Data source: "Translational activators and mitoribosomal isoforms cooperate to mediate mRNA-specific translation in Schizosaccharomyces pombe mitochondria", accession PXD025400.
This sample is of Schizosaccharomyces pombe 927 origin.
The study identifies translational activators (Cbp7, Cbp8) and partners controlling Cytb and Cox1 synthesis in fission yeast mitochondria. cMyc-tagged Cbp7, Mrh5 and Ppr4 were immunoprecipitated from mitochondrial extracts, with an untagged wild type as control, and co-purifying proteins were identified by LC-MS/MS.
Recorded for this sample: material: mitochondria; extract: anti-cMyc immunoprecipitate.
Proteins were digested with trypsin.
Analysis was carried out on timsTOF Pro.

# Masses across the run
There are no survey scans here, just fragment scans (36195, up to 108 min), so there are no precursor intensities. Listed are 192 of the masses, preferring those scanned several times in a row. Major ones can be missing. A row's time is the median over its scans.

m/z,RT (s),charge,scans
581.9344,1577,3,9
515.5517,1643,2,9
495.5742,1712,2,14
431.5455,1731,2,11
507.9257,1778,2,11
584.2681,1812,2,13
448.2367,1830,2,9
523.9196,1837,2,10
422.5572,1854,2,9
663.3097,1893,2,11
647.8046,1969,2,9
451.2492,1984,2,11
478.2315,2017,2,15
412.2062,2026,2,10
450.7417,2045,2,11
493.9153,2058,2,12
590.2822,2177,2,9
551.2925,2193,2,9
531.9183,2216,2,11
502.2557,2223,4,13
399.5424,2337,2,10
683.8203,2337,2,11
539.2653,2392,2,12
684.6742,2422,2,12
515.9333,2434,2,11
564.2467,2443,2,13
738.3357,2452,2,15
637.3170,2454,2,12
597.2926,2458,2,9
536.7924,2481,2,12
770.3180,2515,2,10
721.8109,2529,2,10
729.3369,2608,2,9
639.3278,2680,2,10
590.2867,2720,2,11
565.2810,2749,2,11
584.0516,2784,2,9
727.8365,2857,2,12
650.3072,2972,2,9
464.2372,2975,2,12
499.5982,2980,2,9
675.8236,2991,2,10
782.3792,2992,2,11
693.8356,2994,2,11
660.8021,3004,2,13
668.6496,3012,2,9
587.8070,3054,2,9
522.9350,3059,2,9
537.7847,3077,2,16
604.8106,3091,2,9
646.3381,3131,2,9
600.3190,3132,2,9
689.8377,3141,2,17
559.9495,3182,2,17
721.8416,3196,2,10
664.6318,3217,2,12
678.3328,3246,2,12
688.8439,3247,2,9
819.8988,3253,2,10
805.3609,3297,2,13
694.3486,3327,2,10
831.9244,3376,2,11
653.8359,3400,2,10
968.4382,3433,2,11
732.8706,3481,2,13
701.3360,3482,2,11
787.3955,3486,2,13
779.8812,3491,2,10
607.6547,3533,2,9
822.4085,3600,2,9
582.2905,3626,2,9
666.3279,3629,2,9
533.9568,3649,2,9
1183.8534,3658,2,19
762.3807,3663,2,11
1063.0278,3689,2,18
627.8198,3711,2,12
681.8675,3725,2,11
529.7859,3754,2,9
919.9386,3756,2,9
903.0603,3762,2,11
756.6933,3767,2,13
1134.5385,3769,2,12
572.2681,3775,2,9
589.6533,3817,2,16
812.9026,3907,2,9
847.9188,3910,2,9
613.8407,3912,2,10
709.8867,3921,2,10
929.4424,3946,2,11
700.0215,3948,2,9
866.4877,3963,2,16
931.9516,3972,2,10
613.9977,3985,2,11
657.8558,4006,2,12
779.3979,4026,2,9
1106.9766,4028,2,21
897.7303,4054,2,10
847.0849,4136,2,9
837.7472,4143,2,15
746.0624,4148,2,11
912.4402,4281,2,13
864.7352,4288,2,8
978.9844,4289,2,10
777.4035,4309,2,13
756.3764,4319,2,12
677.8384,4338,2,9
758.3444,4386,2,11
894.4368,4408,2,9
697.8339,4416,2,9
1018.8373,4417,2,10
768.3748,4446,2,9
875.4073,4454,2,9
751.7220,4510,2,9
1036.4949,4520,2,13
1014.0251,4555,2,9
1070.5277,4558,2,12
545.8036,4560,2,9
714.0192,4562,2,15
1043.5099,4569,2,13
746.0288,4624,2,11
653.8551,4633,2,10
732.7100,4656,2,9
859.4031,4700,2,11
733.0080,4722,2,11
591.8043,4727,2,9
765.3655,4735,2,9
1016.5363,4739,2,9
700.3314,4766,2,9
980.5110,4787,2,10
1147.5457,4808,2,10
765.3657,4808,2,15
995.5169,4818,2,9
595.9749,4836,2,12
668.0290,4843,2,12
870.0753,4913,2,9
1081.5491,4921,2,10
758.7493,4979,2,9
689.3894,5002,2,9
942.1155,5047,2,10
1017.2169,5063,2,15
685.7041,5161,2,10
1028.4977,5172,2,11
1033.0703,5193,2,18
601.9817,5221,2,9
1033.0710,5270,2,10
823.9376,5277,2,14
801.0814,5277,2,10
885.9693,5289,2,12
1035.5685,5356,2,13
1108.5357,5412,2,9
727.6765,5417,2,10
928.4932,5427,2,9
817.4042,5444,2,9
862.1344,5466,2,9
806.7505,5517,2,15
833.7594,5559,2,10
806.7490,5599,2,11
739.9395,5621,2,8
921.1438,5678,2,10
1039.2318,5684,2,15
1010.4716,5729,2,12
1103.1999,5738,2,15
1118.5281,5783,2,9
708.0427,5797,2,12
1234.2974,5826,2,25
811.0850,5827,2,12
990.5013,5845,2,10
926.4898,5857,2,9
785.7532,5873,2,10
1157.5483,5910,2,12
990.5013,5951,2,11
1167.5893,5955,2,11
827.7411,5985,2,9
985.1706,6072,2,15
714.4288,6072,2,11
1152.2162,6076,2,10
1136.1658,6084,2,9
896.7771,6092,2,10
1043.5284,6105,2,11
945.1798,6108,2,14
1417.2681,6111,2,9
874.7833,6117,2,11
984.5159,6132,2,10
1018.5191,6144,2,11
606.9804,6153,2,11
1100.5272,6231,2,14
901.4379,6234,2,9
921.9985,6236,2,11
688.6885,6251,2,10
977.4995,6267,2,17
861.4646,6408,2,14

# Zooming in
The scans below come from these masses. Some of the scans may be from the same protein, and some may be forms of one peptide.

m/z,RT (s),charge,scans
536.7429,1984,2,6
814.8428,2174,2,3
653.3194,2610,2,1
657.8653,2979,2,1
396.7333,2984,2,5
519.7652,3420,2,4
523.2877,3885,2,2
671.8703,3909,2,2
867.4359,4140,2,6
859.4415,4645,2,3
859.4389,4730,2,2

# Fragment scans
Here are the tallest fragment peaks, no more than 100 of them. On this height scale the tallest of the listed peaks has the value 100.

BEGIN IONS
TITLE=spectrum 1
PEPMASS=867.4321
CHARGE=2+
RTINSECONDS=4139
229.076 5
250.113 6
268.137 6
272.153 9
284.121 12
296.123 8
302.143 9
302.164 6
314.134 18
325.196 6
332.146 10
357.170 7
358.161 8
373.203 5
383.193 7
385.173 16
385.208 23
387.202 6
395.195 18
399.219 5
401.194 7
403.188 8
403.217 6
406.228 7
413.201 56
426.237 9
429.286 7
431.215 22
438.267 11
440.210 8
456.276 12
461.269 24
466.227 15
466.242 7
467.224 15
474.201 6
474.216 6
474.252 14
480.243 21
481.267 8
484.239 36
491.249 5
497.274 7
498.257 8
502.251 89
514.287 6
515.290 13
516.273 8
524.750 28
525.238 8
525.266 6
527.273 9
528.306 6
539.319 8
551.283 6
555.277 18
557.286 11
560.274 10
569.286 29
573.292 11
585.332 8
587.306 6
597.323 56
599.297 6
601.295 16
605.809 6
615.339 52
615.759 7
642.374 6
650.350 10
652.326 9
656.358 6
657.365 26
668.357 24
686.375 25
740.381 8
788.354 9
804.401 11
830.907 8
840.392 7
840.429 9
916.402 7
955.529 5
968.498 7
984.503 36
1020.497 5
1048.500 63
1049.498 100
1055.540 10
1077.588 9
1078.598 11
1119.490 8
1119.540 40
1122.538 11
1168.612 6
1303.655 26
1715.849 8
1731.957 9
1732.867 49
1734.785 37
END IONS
Fragment annotation:
y4	461.269
y7 +LDD	804.401
y9 +PM[Oxidation]	1048.500
y9^2+	524.750
y10 +A	1119.540
y10^2+	560.274
y12 +AI	1303.655
y12^2+	652.326
b3 +ETT	332.146
b4 +V	431.215
b5 +A	502.251
b6 +I	615.339
b7 +A	686.375
y8-18^2+	467.224
y9-64	984.503
y10-64	1055.540
b3-18	314.134
b4-18	413.201
b5-18	484.239
b6-18	597.323
b7-18	668.357
a4	403.217
Call: ETTVAIAPM[Oxidation]LDDSNLK
Confidence: good, 90%
Source protein: Glycerol-3-phosphate dehydrogenase, mitochondrial (gut2, O14400)

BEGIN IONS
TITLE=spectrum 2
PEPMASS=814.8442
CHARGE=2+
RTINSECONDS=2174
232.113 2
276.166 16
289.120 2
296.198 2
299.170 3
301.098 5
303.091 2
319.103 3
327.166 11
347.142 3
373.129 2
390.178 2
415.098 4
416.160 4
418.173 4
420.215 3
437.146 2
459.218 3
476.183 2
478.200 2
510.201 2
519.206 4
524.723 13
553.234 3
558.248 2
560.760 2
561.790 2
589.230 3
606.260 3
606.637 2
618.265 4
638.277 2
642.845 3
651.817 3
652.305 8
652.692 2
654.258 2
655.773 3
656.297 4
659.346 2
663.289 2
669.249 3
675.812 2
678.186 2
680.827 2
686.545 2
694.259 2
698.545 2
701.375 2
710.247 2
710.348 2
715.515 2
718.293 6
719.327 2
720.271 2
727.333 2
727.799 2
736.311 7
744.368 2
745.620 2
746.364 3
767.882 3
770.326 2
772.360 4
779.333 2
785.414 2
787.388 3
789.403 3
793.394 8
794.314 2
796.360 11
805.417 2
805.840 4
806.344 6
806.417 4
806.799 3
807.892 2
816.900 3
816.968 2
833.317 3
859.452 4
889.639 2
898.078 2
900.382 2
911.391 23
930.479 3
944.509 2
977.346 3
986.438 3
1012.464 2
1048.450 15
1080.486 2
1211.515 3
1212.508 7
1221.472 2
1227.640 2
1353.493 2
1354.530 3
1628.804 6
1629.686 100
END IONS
Fragment annotation:
y2 +TR	276.166
y5 +FND	652.305
y7 +GS	796.360
y8 +D	911.391
y9 +H	1048.450
y9^2+	524.723
y10 +Y	1211.515
y10^2+	606.260
y13^2+ +SC[Carbamidomethyl]V	779.333
b3 +ASC[Carbamidomethyl]	319.103
b4 +V	418.173
b6 +YH	718.293
b7 +D	833.317
b12	1353.493
b13^2+ +T	727.799
y13-18^2+	770.326
b3-18	301.098
b11-17	1221.472
a4	390.178
parent-18^2+	805.840
parent-17^2+	806.344
int SC[Carbamidomethyl]VY	510.201
Call: ASC[Carbamidomethyl]VYHDGSFNDTR
Confidence: firm, 99%
Source protein: Glycerol-3-phosphate dehydrogenase, mitochondrial (gut2, O14400)

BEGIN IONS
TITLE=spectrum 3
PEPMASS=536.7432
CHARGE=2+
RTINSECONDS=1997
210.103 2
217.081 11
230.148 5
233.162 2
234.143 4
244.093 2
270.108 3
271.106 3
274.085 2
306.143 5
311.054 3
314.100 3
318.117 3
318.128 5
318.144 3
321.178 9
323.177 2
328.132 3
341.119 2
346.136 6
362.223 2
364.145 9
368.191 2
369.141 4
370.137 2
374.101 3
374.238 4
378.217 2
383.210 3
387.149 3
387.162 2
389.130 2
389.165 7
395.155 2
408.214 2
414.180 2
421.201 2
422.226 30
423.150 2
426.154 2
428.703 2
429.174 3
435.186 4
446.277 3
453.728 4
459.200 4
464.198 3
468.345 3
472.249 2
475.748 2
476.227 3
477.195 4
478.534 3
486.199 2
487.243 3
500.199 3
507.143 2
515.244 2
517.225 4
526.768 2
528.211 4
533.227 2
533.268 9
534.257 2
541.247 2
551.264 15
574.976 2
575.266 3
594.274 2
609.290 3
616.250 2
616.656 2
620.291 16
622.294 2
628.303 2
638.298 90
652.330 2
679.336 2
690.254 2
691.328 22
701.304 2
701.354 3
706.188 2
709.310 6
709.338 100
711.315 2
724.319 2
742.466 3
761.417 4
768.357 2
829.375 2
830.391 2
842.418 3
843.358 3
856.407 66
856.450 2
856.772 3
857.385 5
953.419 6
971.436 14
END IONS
Fragment annotation:
y2 +SK	234.143
y3 +S	321.178
y4 +T	422.226
y5 +E	551.264
y6 +S	638.298
y7 +A	709.338
y8 +F	856.407
y8^2+	428.703
y9 +D	971.436
b2 +TD	217.081
b3 +F	364.145
b4 +A	435.186
y6-18	620.291
y7-18	691.328
y9-18	953.419
b3-18	346.136
int FAS	306.143
int SET	318.128
int ASET	389.165
Call: TDFASETSSK
Confidence: firm, 99%
Source protein: Glycerol-3-phosphate dehydrogenase, mitochondrial (gut2, O14400)

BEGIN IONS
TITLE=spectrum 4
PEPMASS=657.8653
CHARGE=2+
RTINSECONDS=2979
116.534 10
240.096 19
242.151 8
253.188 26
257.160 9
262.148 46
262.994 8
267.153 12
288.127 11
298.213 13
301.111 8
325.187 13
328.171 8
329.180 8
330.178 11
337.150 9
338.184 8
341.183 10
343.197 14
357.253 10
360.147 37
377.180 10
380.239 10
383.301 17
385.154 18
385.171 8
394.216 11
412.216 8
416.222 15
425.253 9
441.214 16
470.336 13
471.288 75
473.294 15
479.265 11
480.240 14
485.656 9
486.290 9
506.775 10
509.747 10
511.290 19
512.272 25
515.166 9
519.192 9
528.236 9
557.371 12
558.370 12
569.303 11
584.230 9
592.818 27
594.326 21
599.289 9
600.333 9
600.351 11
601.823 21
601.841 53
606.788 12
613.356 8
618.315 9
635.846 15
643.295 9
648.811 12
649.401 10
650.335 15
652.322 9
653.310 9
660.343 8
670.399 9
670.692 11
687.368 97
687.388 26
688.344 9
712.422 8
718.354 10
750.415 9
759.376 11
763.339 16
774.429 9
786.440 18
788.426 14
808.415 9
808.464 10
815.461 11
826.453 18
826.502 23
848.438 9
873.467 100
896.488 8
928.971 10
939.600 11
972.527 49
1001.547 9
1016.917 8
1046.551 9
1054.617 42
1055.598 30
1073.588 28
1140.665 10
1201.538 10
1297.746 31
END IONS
Fragment annotation:
y4	471.288
y5 +E	600.333
y6 +S	687.368
y7 +V	786.440
y8 +S	873.467
y9 +V	972.527
y10 +T	1073.588
b2 +LQ	242.151
b3 +T	343.197
y2-18	257.160
y11-17^2+	592.818
b3-18	325.187
b5-18	511.290
b5-17	512.272
int QTV	329.180
Call: LQTVSVSEPVQK
Confidence: firm, 99%
Source protein: Probable electron transfer flavoprotein subunit beta (SPAC1805.02c, Q9UTH2)

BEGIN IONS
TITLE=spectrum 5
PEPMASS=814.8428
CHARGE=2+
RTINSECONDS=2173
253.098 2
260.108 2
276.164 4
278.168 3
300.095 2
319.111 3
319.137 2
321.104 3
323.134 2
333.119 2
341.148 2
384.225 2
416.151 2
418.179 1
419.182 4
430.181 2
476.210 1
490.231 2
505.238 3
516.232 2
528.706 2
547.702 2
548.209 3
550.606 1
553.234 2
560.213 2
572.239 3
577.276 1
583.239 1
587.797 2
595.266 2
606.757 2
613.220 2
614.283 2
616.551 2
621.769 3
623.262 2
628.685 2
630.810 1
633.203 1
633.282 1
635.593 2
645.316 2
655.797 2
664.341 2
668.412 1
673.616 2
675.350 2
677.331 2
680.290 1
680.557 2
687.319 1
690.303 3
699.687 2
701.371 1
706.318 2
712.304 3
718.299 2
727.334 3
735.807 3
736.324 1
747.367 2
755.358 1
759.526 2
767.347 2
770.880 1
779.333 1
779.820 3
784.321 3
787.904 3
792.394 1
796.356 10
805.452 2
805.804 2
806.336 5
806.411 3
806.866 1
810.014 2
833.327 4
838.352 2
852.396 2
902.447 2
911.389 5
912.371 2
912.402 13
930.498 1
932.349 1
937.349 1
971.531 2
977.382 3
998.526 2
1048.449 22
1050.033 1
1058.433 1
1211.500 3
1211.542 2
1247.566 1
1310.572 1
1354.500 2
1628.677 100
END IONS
Same precursor as scan 2 and at about the same time. Recurring here: that scan's b6, b7, y2, y7, y8, y9, y10 and y13^2+.
Fragment annotation:
y2 +TR	276.164
y4 +ND	505.238
y7 +GSF	796.356
y8 +D	911.389
y9 +H	1048.449
y10 +Y	1211.500
y11 +V	1310.572
y11^2+	655.797
y12^2+ +C[Carbamidomethyl]	735.807
y13^2+ +S	779.333
b3 +ASC[Carbamidomethyl]	319.111
b4 +V	418.179
b6 +YH	718.299
b7 +D	833.327
b9 +GS	977.382
a6	690.303
parent-17^2+	806.336
parent	1628.677
Call: ASC[Carbamidomethyl]VYHDGSFNDTR
Confidence: firm, 99%
Source protein: Glycerol-3-phosphate dehydrogenase, mitochondrial (gut2, O14400)

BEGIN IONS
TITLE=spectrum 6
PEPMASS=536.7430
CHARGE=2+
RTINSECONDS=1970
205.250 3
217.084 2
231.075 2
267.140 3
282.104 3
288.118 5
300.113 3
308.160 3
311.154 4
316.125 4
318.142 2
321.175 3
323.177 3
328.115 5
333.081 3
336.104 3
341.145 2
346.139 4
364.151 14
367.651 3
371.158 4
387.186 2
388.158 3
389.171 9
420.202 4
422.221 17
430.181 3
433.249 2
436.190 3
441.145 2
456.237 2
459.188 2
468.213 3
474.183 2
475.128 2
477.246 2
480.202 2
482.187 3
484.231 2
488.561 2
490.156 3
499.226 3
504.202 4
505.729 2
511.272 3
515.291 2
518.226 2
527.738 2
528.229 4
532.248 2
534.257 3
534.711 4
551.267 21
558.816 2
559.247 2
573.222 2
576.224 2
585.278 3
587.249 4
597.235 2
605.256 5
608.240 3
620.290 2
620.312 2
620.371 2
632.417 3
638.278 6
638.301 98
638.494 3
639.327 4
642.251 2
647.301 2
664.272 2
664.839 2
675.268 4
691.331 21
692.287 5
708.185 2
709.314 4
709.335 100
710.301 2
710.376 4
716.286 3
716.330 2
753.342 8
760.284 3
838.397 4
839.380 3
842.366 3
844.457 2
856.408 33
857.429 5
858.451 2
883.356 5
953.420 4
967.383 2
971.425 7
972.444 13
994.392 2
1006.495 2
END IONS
Same precursor as scan 3 and at about the same time. The peaks in common include that scan's b3, y3, y4, y5, y6, y7, y8 and y9.
Fragment annotation:
y3 +SSK	321.175
y4 +T	422.221
y5 +E	551.267
y6 +S	638.301
y7 +A	709.335
y8 +F	856.408
y9 +D	971.425
b2 +TD	217.084
b3 +F	364.151
y6-18	620.290
y7-18	691.331
y8-18	838.397
y8-17	839.380
y9-18	953.420
b3-18	346.139
b5-18	504.202
parent-18^2+	527.738
parent-17^2+	528.229
int ASE	288.118
Call: TDFASETSSK
Confidence: firm, 99%
Source protein: Glycerol-3-phosphate dehydrogenase, mitochondrial (gut2, O14400)

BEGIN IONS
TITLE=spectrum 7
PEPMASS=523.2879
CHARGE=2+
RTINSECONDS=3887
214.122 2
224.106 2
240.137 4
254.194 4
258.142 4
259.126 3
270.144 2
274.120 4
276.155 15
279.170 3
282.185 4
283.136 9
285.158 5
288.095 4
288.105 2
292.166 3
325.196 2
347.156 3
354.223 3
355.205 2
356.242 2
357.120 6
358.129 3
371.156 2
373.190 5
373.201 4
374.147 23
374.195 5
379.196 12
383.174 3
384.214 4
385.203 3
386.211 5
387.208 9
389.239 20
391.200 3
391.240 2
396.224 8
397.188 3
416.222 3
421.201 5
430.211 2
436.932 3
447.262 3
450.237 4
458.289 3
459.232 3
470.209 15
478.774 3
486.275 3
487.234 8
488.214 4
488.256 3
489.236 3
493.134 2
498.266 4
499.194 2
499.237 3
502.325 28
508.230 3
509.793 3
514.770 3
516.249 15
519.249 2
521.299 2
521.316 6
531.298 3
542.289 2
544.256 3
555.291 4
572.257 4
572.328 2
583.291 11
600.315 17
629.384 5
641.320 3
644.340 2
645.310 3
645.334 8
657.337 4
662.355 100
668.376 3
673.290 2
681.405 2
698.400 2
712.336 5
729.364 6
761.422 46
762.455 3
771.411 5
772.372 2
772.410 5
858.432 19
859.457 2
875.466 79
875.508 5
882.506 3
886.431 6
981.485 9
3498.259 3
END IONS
Fragment annotation:
y2 +EK	276.155
y3 +L	389.239
y4 +L	502.325
y5 +C[Carbamidomethyl]	662.355
y6 +V	761.422
y7 +N	875.466
b3 +GLN	285.158
b5 +VC[Carbamidomethyl]	544.256
b6 +L	657.337
y2-18	258.142
y2-17	259.126
y5-18	644.340
y5-17	645.334
y7-17	858.432
parent-17^2+	514.770
int C[Carbamidomethyl]L	274.120
int VC[Carbamidomethyl]L	373.190
int NVC[Carbamidomethyl]	374.147
int C[Carbamidomethyl]LL	387.208
int VC[Carbamidomethyl]LL	486.275
int LNVC[Carbamidomethyl]	487.234
int C[Carbamidomethyl]LLE	516.249
Call: GLNVC[Carbamidomethyl]LLEK
Confidence: firm, 99%
Source protein: Glycerol-3-phosphate dehydrogenase, mitochondrial (gut2, O14400)

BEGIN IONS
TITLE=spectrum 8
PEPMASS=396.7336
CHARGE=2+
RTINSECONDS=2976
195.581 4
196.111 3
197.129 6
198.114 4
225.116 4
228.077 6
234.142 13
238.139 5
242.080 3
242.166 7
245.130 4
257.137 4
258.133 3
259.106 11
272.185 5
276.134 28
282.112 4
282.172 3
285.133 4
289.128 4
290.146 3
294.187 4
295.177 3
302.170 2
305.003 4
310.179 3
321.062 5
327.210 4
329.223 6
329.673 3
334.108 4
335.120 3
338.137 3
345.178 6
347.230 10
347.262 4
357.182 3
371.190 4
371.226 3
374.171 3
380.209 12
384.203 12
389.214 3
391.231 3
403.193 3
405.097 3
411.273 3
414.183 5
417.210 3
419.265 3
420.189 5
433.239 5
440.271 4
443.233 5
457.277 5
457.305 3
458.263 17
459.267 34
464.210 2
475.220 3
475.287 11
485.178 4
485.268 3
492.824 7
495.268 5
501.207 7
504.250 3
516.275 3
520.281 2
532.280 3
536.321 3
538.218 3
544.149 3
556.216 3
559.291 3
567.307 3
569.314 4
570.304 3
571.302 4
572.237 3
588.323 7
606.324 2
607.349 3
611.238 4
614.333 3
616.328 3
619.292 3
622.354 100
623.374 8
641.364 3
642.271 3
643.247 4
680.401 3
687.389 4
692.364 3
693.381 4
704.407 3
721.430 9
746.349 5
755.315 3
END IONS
Fragment annotation:
y2 +SK	234.142
y3 +L	347.230
y4 +Q	475.287
y5 +F	622.354
y6 +V	721.430
y3-18	329.223
y4-18	457.277
y4-17	458.263
y6-17	704.407
Call: AVFQLSK
Confidence: firm, 99%
Source protein: Glycerol-3-phosphate dehydrogenase, mitochondrial (gut2, O14400)

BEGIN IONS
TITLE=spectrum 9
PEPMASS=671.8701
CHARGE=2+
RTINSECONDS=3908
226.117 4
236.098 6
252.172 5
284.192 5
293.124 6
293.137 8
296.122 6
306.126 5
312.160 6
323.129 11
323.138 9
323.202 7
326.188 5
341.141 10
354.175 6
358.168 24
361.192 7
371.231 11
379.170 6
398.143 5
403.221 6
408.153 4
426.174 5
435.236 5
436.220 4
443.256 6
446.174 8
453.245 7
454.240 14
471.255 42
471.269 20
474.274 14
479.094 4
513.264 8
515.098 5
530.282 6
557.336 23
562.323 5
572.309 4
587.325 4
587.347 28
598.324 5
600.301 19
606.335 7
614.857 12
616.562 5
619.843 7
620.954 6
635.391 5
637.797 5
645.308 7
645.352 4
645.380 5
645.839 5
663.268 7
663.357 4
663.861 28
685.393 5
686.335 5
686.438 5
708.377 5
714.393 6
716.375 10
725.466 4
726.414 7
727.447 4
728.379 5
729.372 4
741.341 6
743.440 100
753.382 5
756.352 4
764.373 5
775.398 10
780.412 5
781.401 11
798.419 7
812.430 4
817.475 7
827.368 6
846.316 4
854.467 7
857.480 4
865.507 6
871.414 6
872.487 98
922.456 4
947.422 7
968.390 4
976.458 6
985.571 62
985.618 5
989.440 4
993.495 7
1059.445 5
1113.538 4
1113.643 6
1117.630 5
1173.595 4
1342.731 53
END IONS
Fragment annotation:
y4	474.274
y5 +L	587.347
y7 +GV	743.440
y8 +E	872.487
y9 +L	985.571
y10 +K	1113.643
y10^2+	557.336
b3 +DNK	358.168
b4 +L	471.255
b5 +E	600.301
b8^2+ +GVL	435.236
y7-17	726.414
y8-18	854.467
b3-17	341.141
b4-18	453.245
parent-17^2+	663.357
parent	1342.731
int KLE	371.231
Call: DNKLEGVLAIDR
Confidence: firm, 99%
Source protein: Glycerol-3-phosphate dehydrogenase, mitochondrial (gut2, O14400)

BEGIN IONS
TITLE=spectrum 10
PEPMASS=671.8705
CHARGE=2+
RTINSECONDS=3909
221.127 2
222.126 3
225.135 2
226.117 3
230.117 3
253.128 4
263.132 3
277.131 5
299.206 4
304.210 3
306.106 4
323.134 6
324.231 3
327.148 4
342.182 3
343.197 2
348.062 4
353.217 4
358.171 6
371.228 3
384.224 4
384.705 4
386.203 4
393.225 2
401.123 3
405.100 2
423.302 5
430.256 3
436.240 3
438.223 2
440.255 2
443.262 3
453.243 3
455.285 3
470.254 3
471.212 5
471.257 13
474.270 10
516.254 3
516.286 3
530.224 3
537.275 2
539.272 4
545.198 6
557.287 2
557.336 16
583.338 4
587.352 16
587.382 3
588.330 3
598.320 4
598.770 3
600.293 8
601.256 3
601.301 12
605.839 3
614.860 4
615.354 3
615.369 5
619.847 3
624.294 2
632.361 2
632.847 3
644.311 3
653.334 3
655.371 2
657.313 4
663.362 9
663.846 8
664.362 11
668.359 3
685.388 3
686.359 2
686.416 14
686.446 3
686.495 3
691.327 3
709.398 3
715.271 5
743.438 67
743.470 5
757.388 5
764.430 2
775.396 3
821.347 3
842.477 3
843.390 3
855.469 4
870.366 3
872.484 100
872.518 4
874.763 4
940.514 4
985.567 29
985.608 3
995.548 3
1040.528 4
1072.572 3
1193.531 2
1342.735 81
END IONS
Same precursor as scan 9 and at about the same time. Shared peaks include scan 9's b4, b5, y4, y5, y7, y8, y9 and y10^2+.
Fragment annotation:
y4	474.270
y5 +L	587.352
y6 +V	686.416
y7 +G	743.438
y8 +E	872.484
y9 +L	985.567
y10^2+ +K	557.336
b3 +DNK	358.171
b4 +L	471.257
b5 +E	600.293
b6 +G	657.313
b9 +VLA	940.514
y3-17	386.203
y8-17	855.469
y11-17^2+	605.839
b4-18	453.243
a4	443.262
parent-17^2+	663.362
parent	1342.735
int KLE-18	353.217
int KLE	371.228
Call: DNKLEGVLAIDR
Confidence: firm, 99%
Source protein: Glycerol-3-phosphate dehydrogenase, mitochondrial (gut2, O14400)

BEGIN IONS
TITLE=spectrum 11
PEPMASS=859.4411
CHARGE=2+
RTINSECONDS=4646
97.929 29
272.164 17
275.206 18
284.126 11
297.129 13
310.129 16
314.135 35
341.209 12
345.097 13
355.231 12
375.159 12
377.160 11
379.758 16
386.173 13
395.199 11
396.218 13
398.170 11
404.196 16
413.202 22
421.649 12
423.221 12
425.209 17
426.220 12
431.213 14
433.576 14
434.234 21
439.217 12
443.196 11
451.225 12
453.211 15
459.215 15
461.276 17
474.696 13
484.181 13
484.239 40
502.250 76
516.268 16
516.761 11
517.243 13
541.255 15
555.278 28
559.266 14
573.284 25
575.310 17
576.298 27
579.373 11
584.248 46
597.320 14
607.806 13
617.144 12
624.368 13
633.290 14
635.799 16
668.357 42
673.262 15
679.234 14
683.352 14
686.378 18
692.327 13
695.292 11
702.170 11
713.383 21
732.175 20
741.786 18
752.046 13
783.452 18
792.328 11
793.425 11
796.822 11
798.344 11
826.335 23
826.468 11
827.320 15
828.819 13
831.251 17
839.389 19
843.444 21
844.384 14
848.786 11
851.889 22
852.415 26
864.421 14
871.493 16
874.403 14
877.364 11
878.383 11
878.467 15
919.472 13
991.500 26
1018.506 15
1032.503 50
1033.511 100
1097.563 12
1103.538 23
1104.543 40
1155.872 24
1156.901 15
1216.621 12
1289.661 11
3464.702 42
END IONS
Compared with scan 1, the neutral mass is about 15.98 Da lighter. Recurring here: scan 1's b4, b5, b7 and y4. Shifted by that mass, divided by the ion's charge: scan 1's y9 to 1032.503, y9^2+ to 516.761, y10 to 1103.538.
Fragment annotation:
y4	461.276
y5 +D	576.298
y9	1032.503
y9^2+	516.761
y10 +A	1103.538
y11 +I	1216.621
b4	431.213
b5 +A	502.250
b7 +IA	686.378
y5-17	559.266
b3-18	314.135
b4-18	413.202
b5-18	484.239
b6-18	597.320
b7-18	668.357
int VAIA	355.231
Call: ETTVAIAPMLDDSNLK
Confidence: good, 90%
Source protein: Glycerol-3-phosphate dehydrogenase, mitochondrial (gut2, O14400)

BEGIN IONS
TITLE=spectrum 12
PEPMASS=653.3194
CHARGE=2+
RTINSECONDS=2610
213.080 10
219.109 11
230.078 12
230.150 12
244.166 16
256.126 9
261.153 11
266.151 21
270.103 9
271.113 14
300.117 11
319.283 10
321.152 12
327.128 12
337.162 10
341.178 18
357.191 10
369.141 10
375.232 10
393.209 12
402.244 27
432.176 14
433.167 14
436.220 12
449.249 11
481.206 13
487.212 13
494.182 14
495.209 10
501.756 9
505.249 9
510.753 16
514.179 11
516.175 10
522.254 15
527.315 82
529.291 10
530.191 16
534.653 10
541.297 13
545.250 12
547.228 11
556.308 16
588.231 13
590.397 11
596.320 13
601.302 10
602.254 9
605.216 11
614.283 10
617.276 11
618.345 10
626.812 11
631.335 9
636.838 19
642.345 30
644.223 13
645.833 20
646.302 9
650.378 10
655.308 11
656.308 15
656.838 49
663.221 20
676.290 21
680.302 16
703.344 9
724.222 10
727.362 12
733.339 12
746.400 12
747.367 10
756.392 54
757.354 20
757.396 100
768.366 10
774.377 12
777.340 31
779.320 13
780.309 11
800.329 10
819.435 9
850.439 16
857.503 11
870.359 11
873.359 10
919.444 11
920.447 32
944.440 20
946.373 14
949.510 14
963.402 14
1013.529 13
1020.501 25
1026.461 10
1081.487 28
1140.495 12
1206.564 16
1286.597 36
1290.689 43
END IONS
Fragment annotation:
y2 +PK	244.166
y5 +PSV	527.315
y6 +D	642.345
y7 +N	756.392
y8 +Y	919.444
y9 +T	1020.501
y9^2+	510.753
y11 +GE	1206.564
b7	779.320
b9 +PS	963.402
y9-18^2+	501.756
b9-17	946.373
Call: VGETYNDPSVPK
Confidence: firm, 99%
Source protein: Protein pal1 (pal1, Q9UU83)

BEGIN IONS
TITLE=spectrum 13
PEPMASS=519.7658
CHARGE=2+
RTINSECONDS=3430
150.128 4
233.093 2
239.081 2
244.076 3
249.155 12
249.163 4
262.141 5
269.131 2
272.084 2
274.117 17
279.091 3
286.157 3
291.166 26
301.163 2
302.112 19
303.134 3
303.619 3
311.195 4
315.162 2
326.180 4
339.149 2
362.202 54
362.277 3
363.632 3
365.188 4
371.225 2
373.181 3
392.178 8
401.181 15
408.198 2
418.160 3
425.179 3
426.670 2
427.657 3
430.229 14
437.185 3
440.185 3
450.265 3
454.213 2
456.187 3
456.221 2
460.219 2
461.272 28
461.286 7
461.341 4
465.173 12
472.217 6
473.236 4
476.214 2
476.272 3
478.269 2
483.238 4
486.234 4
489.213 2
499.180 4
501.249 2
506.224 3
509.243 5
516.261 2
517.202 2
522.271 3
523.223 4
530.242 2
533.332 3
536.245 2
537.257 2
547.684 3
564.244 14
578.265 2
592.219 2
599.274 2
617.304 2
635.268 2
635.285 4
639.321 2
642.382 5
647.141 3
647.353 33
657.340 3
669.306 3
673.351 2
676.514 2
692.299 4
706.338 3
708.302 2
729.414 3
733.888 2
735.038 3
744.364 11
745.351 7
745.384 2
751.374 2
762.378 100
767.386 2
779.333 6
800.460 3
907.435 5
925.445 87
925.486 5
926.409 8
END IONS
Fragment annotation:
y3 +GSK	291.166
y4 +A	362.202
y5 +V	461.272
y6 +W	647.353
y7 +D	762.378
y8 +Y	925.445
b3 +IYD	392.178
b4 +W	578.265
y7-18	744.364
y7-17	745.351
y7-17^2+	373.181
y8-18	907.435
y8-18^2+	454.213
a2	249.163
int DW-28	274.117
int WV	286.157
int DW	302.112
int DWV	401.181
int DWVA	472.217
int YDWV	564.244
Call: IYDWVAGSK
Confidence: firm, 99%
Source protein: Glycerol-3-phosphate dehydrogenase, mitochondrial (gut2, O14400)

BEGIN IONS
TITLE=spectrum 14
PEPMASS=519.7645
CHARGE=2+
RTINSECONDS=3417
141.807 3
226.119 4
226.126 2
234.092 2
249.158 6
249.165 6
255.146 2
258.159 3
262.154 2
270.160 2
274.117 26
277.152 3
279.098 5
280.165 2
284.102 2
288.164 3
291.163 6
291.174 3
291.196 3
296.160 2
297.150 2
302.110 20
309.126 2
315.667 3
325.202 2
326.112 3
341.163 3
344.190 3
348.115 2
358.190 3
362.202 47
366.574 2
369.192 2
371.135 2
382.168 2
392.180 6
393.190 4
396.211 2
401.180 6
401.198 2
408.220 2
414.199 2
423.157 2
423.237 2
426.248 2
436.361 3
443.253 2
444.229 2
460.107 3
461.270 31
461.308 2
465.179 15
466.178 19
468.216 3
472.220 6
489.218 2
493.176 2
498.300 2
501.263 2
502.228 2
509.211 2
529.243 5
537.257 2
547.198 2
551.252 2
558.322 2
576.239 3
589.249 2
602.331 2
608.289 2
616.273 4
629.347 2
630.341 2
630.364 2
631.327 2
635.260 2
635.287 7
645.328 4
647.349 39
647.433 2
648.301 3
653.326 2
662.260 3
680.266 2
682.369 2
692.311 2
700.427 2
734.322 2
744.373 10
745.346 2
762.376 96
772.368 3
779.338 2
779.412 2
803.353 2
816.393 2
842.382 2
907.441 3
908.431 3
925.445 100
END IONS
The same precursor as scan 13 and at about the same time. The peaks in common include that scan's b3, y3, y4, y5, y6, y7 and y8.
Fragment annotation:
y3 +GSK	291.163
y4 +A	362.202
y5 +V	461.270
y6 +W	647.349
y7 +D	762.376
y8 +Y	925.445
b2 +IY	277.152
b3 +D	392.180
y4-18	344.190
y6-17^2+	315.667
y7-17	745.346
a2	249.158
int DW-28	274.117
int YD	279.098
int DW	302.110
int DWV	401.180
int DWVA	472.220
Call: IYDWVAGSK
Confidence: firm, 99%
Source protein: Glycerol-3-phosphate dehydrogenase, mitochondrial (gut2, O14400)

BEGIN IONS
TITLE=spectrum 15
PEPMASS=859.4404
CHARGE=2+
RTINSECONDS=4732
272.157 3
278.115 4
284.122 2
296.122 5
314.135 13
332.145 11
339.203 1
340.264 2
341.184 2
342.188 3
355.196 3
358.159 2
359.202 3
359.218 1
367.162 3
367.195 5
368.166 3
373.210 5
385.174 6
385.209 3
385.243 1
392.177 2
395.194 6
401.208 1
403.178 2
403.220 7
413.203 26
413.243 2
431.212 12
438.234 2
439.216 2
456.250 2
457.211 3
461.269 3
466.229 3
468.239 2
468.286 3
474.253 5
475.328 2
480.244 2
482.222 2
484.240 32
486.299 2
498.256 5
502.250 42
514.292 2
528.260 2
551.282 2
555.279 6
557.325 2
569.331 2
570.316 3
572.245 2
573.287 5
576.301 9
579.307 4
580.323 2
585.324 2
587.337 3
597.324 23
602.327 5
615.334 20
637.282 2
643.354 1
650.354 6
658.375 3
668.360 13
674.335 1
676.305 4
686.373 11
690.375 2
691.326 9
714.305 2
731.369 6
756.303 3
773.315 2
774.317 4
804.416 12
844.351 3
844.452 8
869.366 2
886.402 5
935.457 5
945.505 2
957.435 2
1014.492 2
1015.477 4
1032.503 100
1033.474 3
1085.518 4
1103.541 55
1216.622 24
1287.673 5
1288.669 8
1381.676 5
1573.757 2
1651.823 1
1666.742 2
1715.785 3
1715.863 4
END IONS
The same precursor as scan 11. Recurring here: that scan's b4, b5, b7, y4, y5, y9, y10 and y11.
Fragment annotation:
y4	461.269
y5 +D	576.301
y6 +D	691.326
y7 +L	804.416
y8 +M	935.457
y9 +P	1032.503
y10 +A	1103.541
y11 +I	1216.622
y12 +A	1287.673
b3 +ETT	332.145
b4 +V	431.212
b5 +A	502.250
b6 +I	615.334
b7 +A	686.373
y9-18	1014.492
y9-17	1015.477
y10-18	1085.518
b3-18	314.135
b4-18	413.203
b5-18	484.240
b6-18	597.324
b7-18	668.360
a4	403.220
a5	474.253
a6	587.337
a7	658.375
int PML	342.188
int TTVA	373.210
int TVAI	385.243
int PMLD	457.211
y12 13C	1288.669
Call: ETTVAIAPMLDDSNLK
Confidence: firm, 99%
Source protein: Glycerol-3-phosphate dehydrogenase, mitochondrial (gut2, O14400)

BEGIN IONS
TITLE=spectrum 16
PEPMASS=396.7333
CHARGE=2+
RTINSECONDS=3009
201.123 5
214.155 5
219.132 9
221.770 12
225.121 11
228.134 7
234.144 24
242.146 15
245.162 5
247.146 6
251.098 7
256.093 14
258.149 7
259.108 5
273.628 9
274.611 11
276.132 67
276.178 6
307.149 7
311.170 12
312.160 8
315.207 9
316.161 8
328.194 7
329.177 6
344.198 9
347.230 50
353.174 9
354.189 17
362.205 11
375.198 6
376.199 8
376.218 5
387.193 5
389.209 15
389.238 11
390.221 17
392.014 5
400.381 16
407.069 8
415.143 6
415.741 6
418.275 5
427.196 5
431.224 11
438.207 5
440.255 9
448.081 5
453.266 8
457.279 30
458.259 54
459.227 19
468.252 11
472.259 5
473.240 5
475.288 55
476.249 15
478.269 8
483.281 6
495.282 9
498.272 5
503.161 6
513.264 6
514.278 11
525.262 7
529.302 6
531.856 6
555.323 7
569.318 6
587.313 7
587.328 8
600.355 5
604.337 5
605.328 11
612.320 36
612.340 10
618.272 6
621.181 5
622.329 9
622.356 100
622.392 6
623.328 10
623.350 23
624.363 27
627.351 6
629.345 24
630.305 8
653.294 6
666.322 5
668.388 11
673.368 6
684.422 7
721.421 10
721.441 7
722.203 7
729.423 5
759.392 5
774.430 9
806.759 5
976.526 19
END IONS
The same precursor as scan 8. The peaks in common include scan 8's y2, y3, y4, y5 and y6.
Fragment annotation:
y2 +SK	234.144
y3 +L	347.230
y4 +Q	475.288
y5 +F	622.356
y6 +V	721.421
y4-18	457.279
y4-17	458.259
y5-17	605.328
int FQLS	476.249
Call: AVFQLSK
Confidence: firm, 99%
Source protein: Glycerol-3-phosphate dehydrogenase, mitochondrial (gut2, O14400)

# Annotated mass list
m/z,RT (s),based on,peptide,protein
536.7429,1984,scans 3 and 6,TDFASETSSK,gut2
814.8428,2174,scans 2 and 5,ASC[Carbamidomethyl]VYHDGSFNDTR,gut2
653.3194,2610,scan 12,VGETYNDPSVPK,pal1
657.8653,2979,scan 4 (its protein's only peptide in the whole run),LQTVSVSEPVQK,SPAC1805.02c (rests on one peptide)
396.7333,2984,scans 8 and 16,AVFQLSK,gut2
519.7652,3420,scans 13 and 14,IYDWVAGSK,gut2
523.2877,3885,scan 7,GLNVC[Carbamidomethyl]LLEK,gut2
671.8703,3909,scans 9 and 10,DNKLEGVLAIDR,gut2
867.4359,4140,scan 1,ETTVAIAPM[Oxidation]LDDSNLK,gut2
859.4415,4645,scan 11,ETTVAIAPMLDDSNLK,gut2
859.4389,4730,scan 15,ETTVAIAPMLDDSNLK,gut2

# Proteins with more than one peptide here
- Scans 1, 2, 3, 5, 6, 7, 8, 9, 10, 11, 13, 14, 15 and 16: 7 peptides of Glycerol-3-phosphate dehydrogenase, mitochondrial (gut2, O14400). These scans cover residues 90-108, 123-129, 177-185, 196-225 and 255-266 of its 649 residues.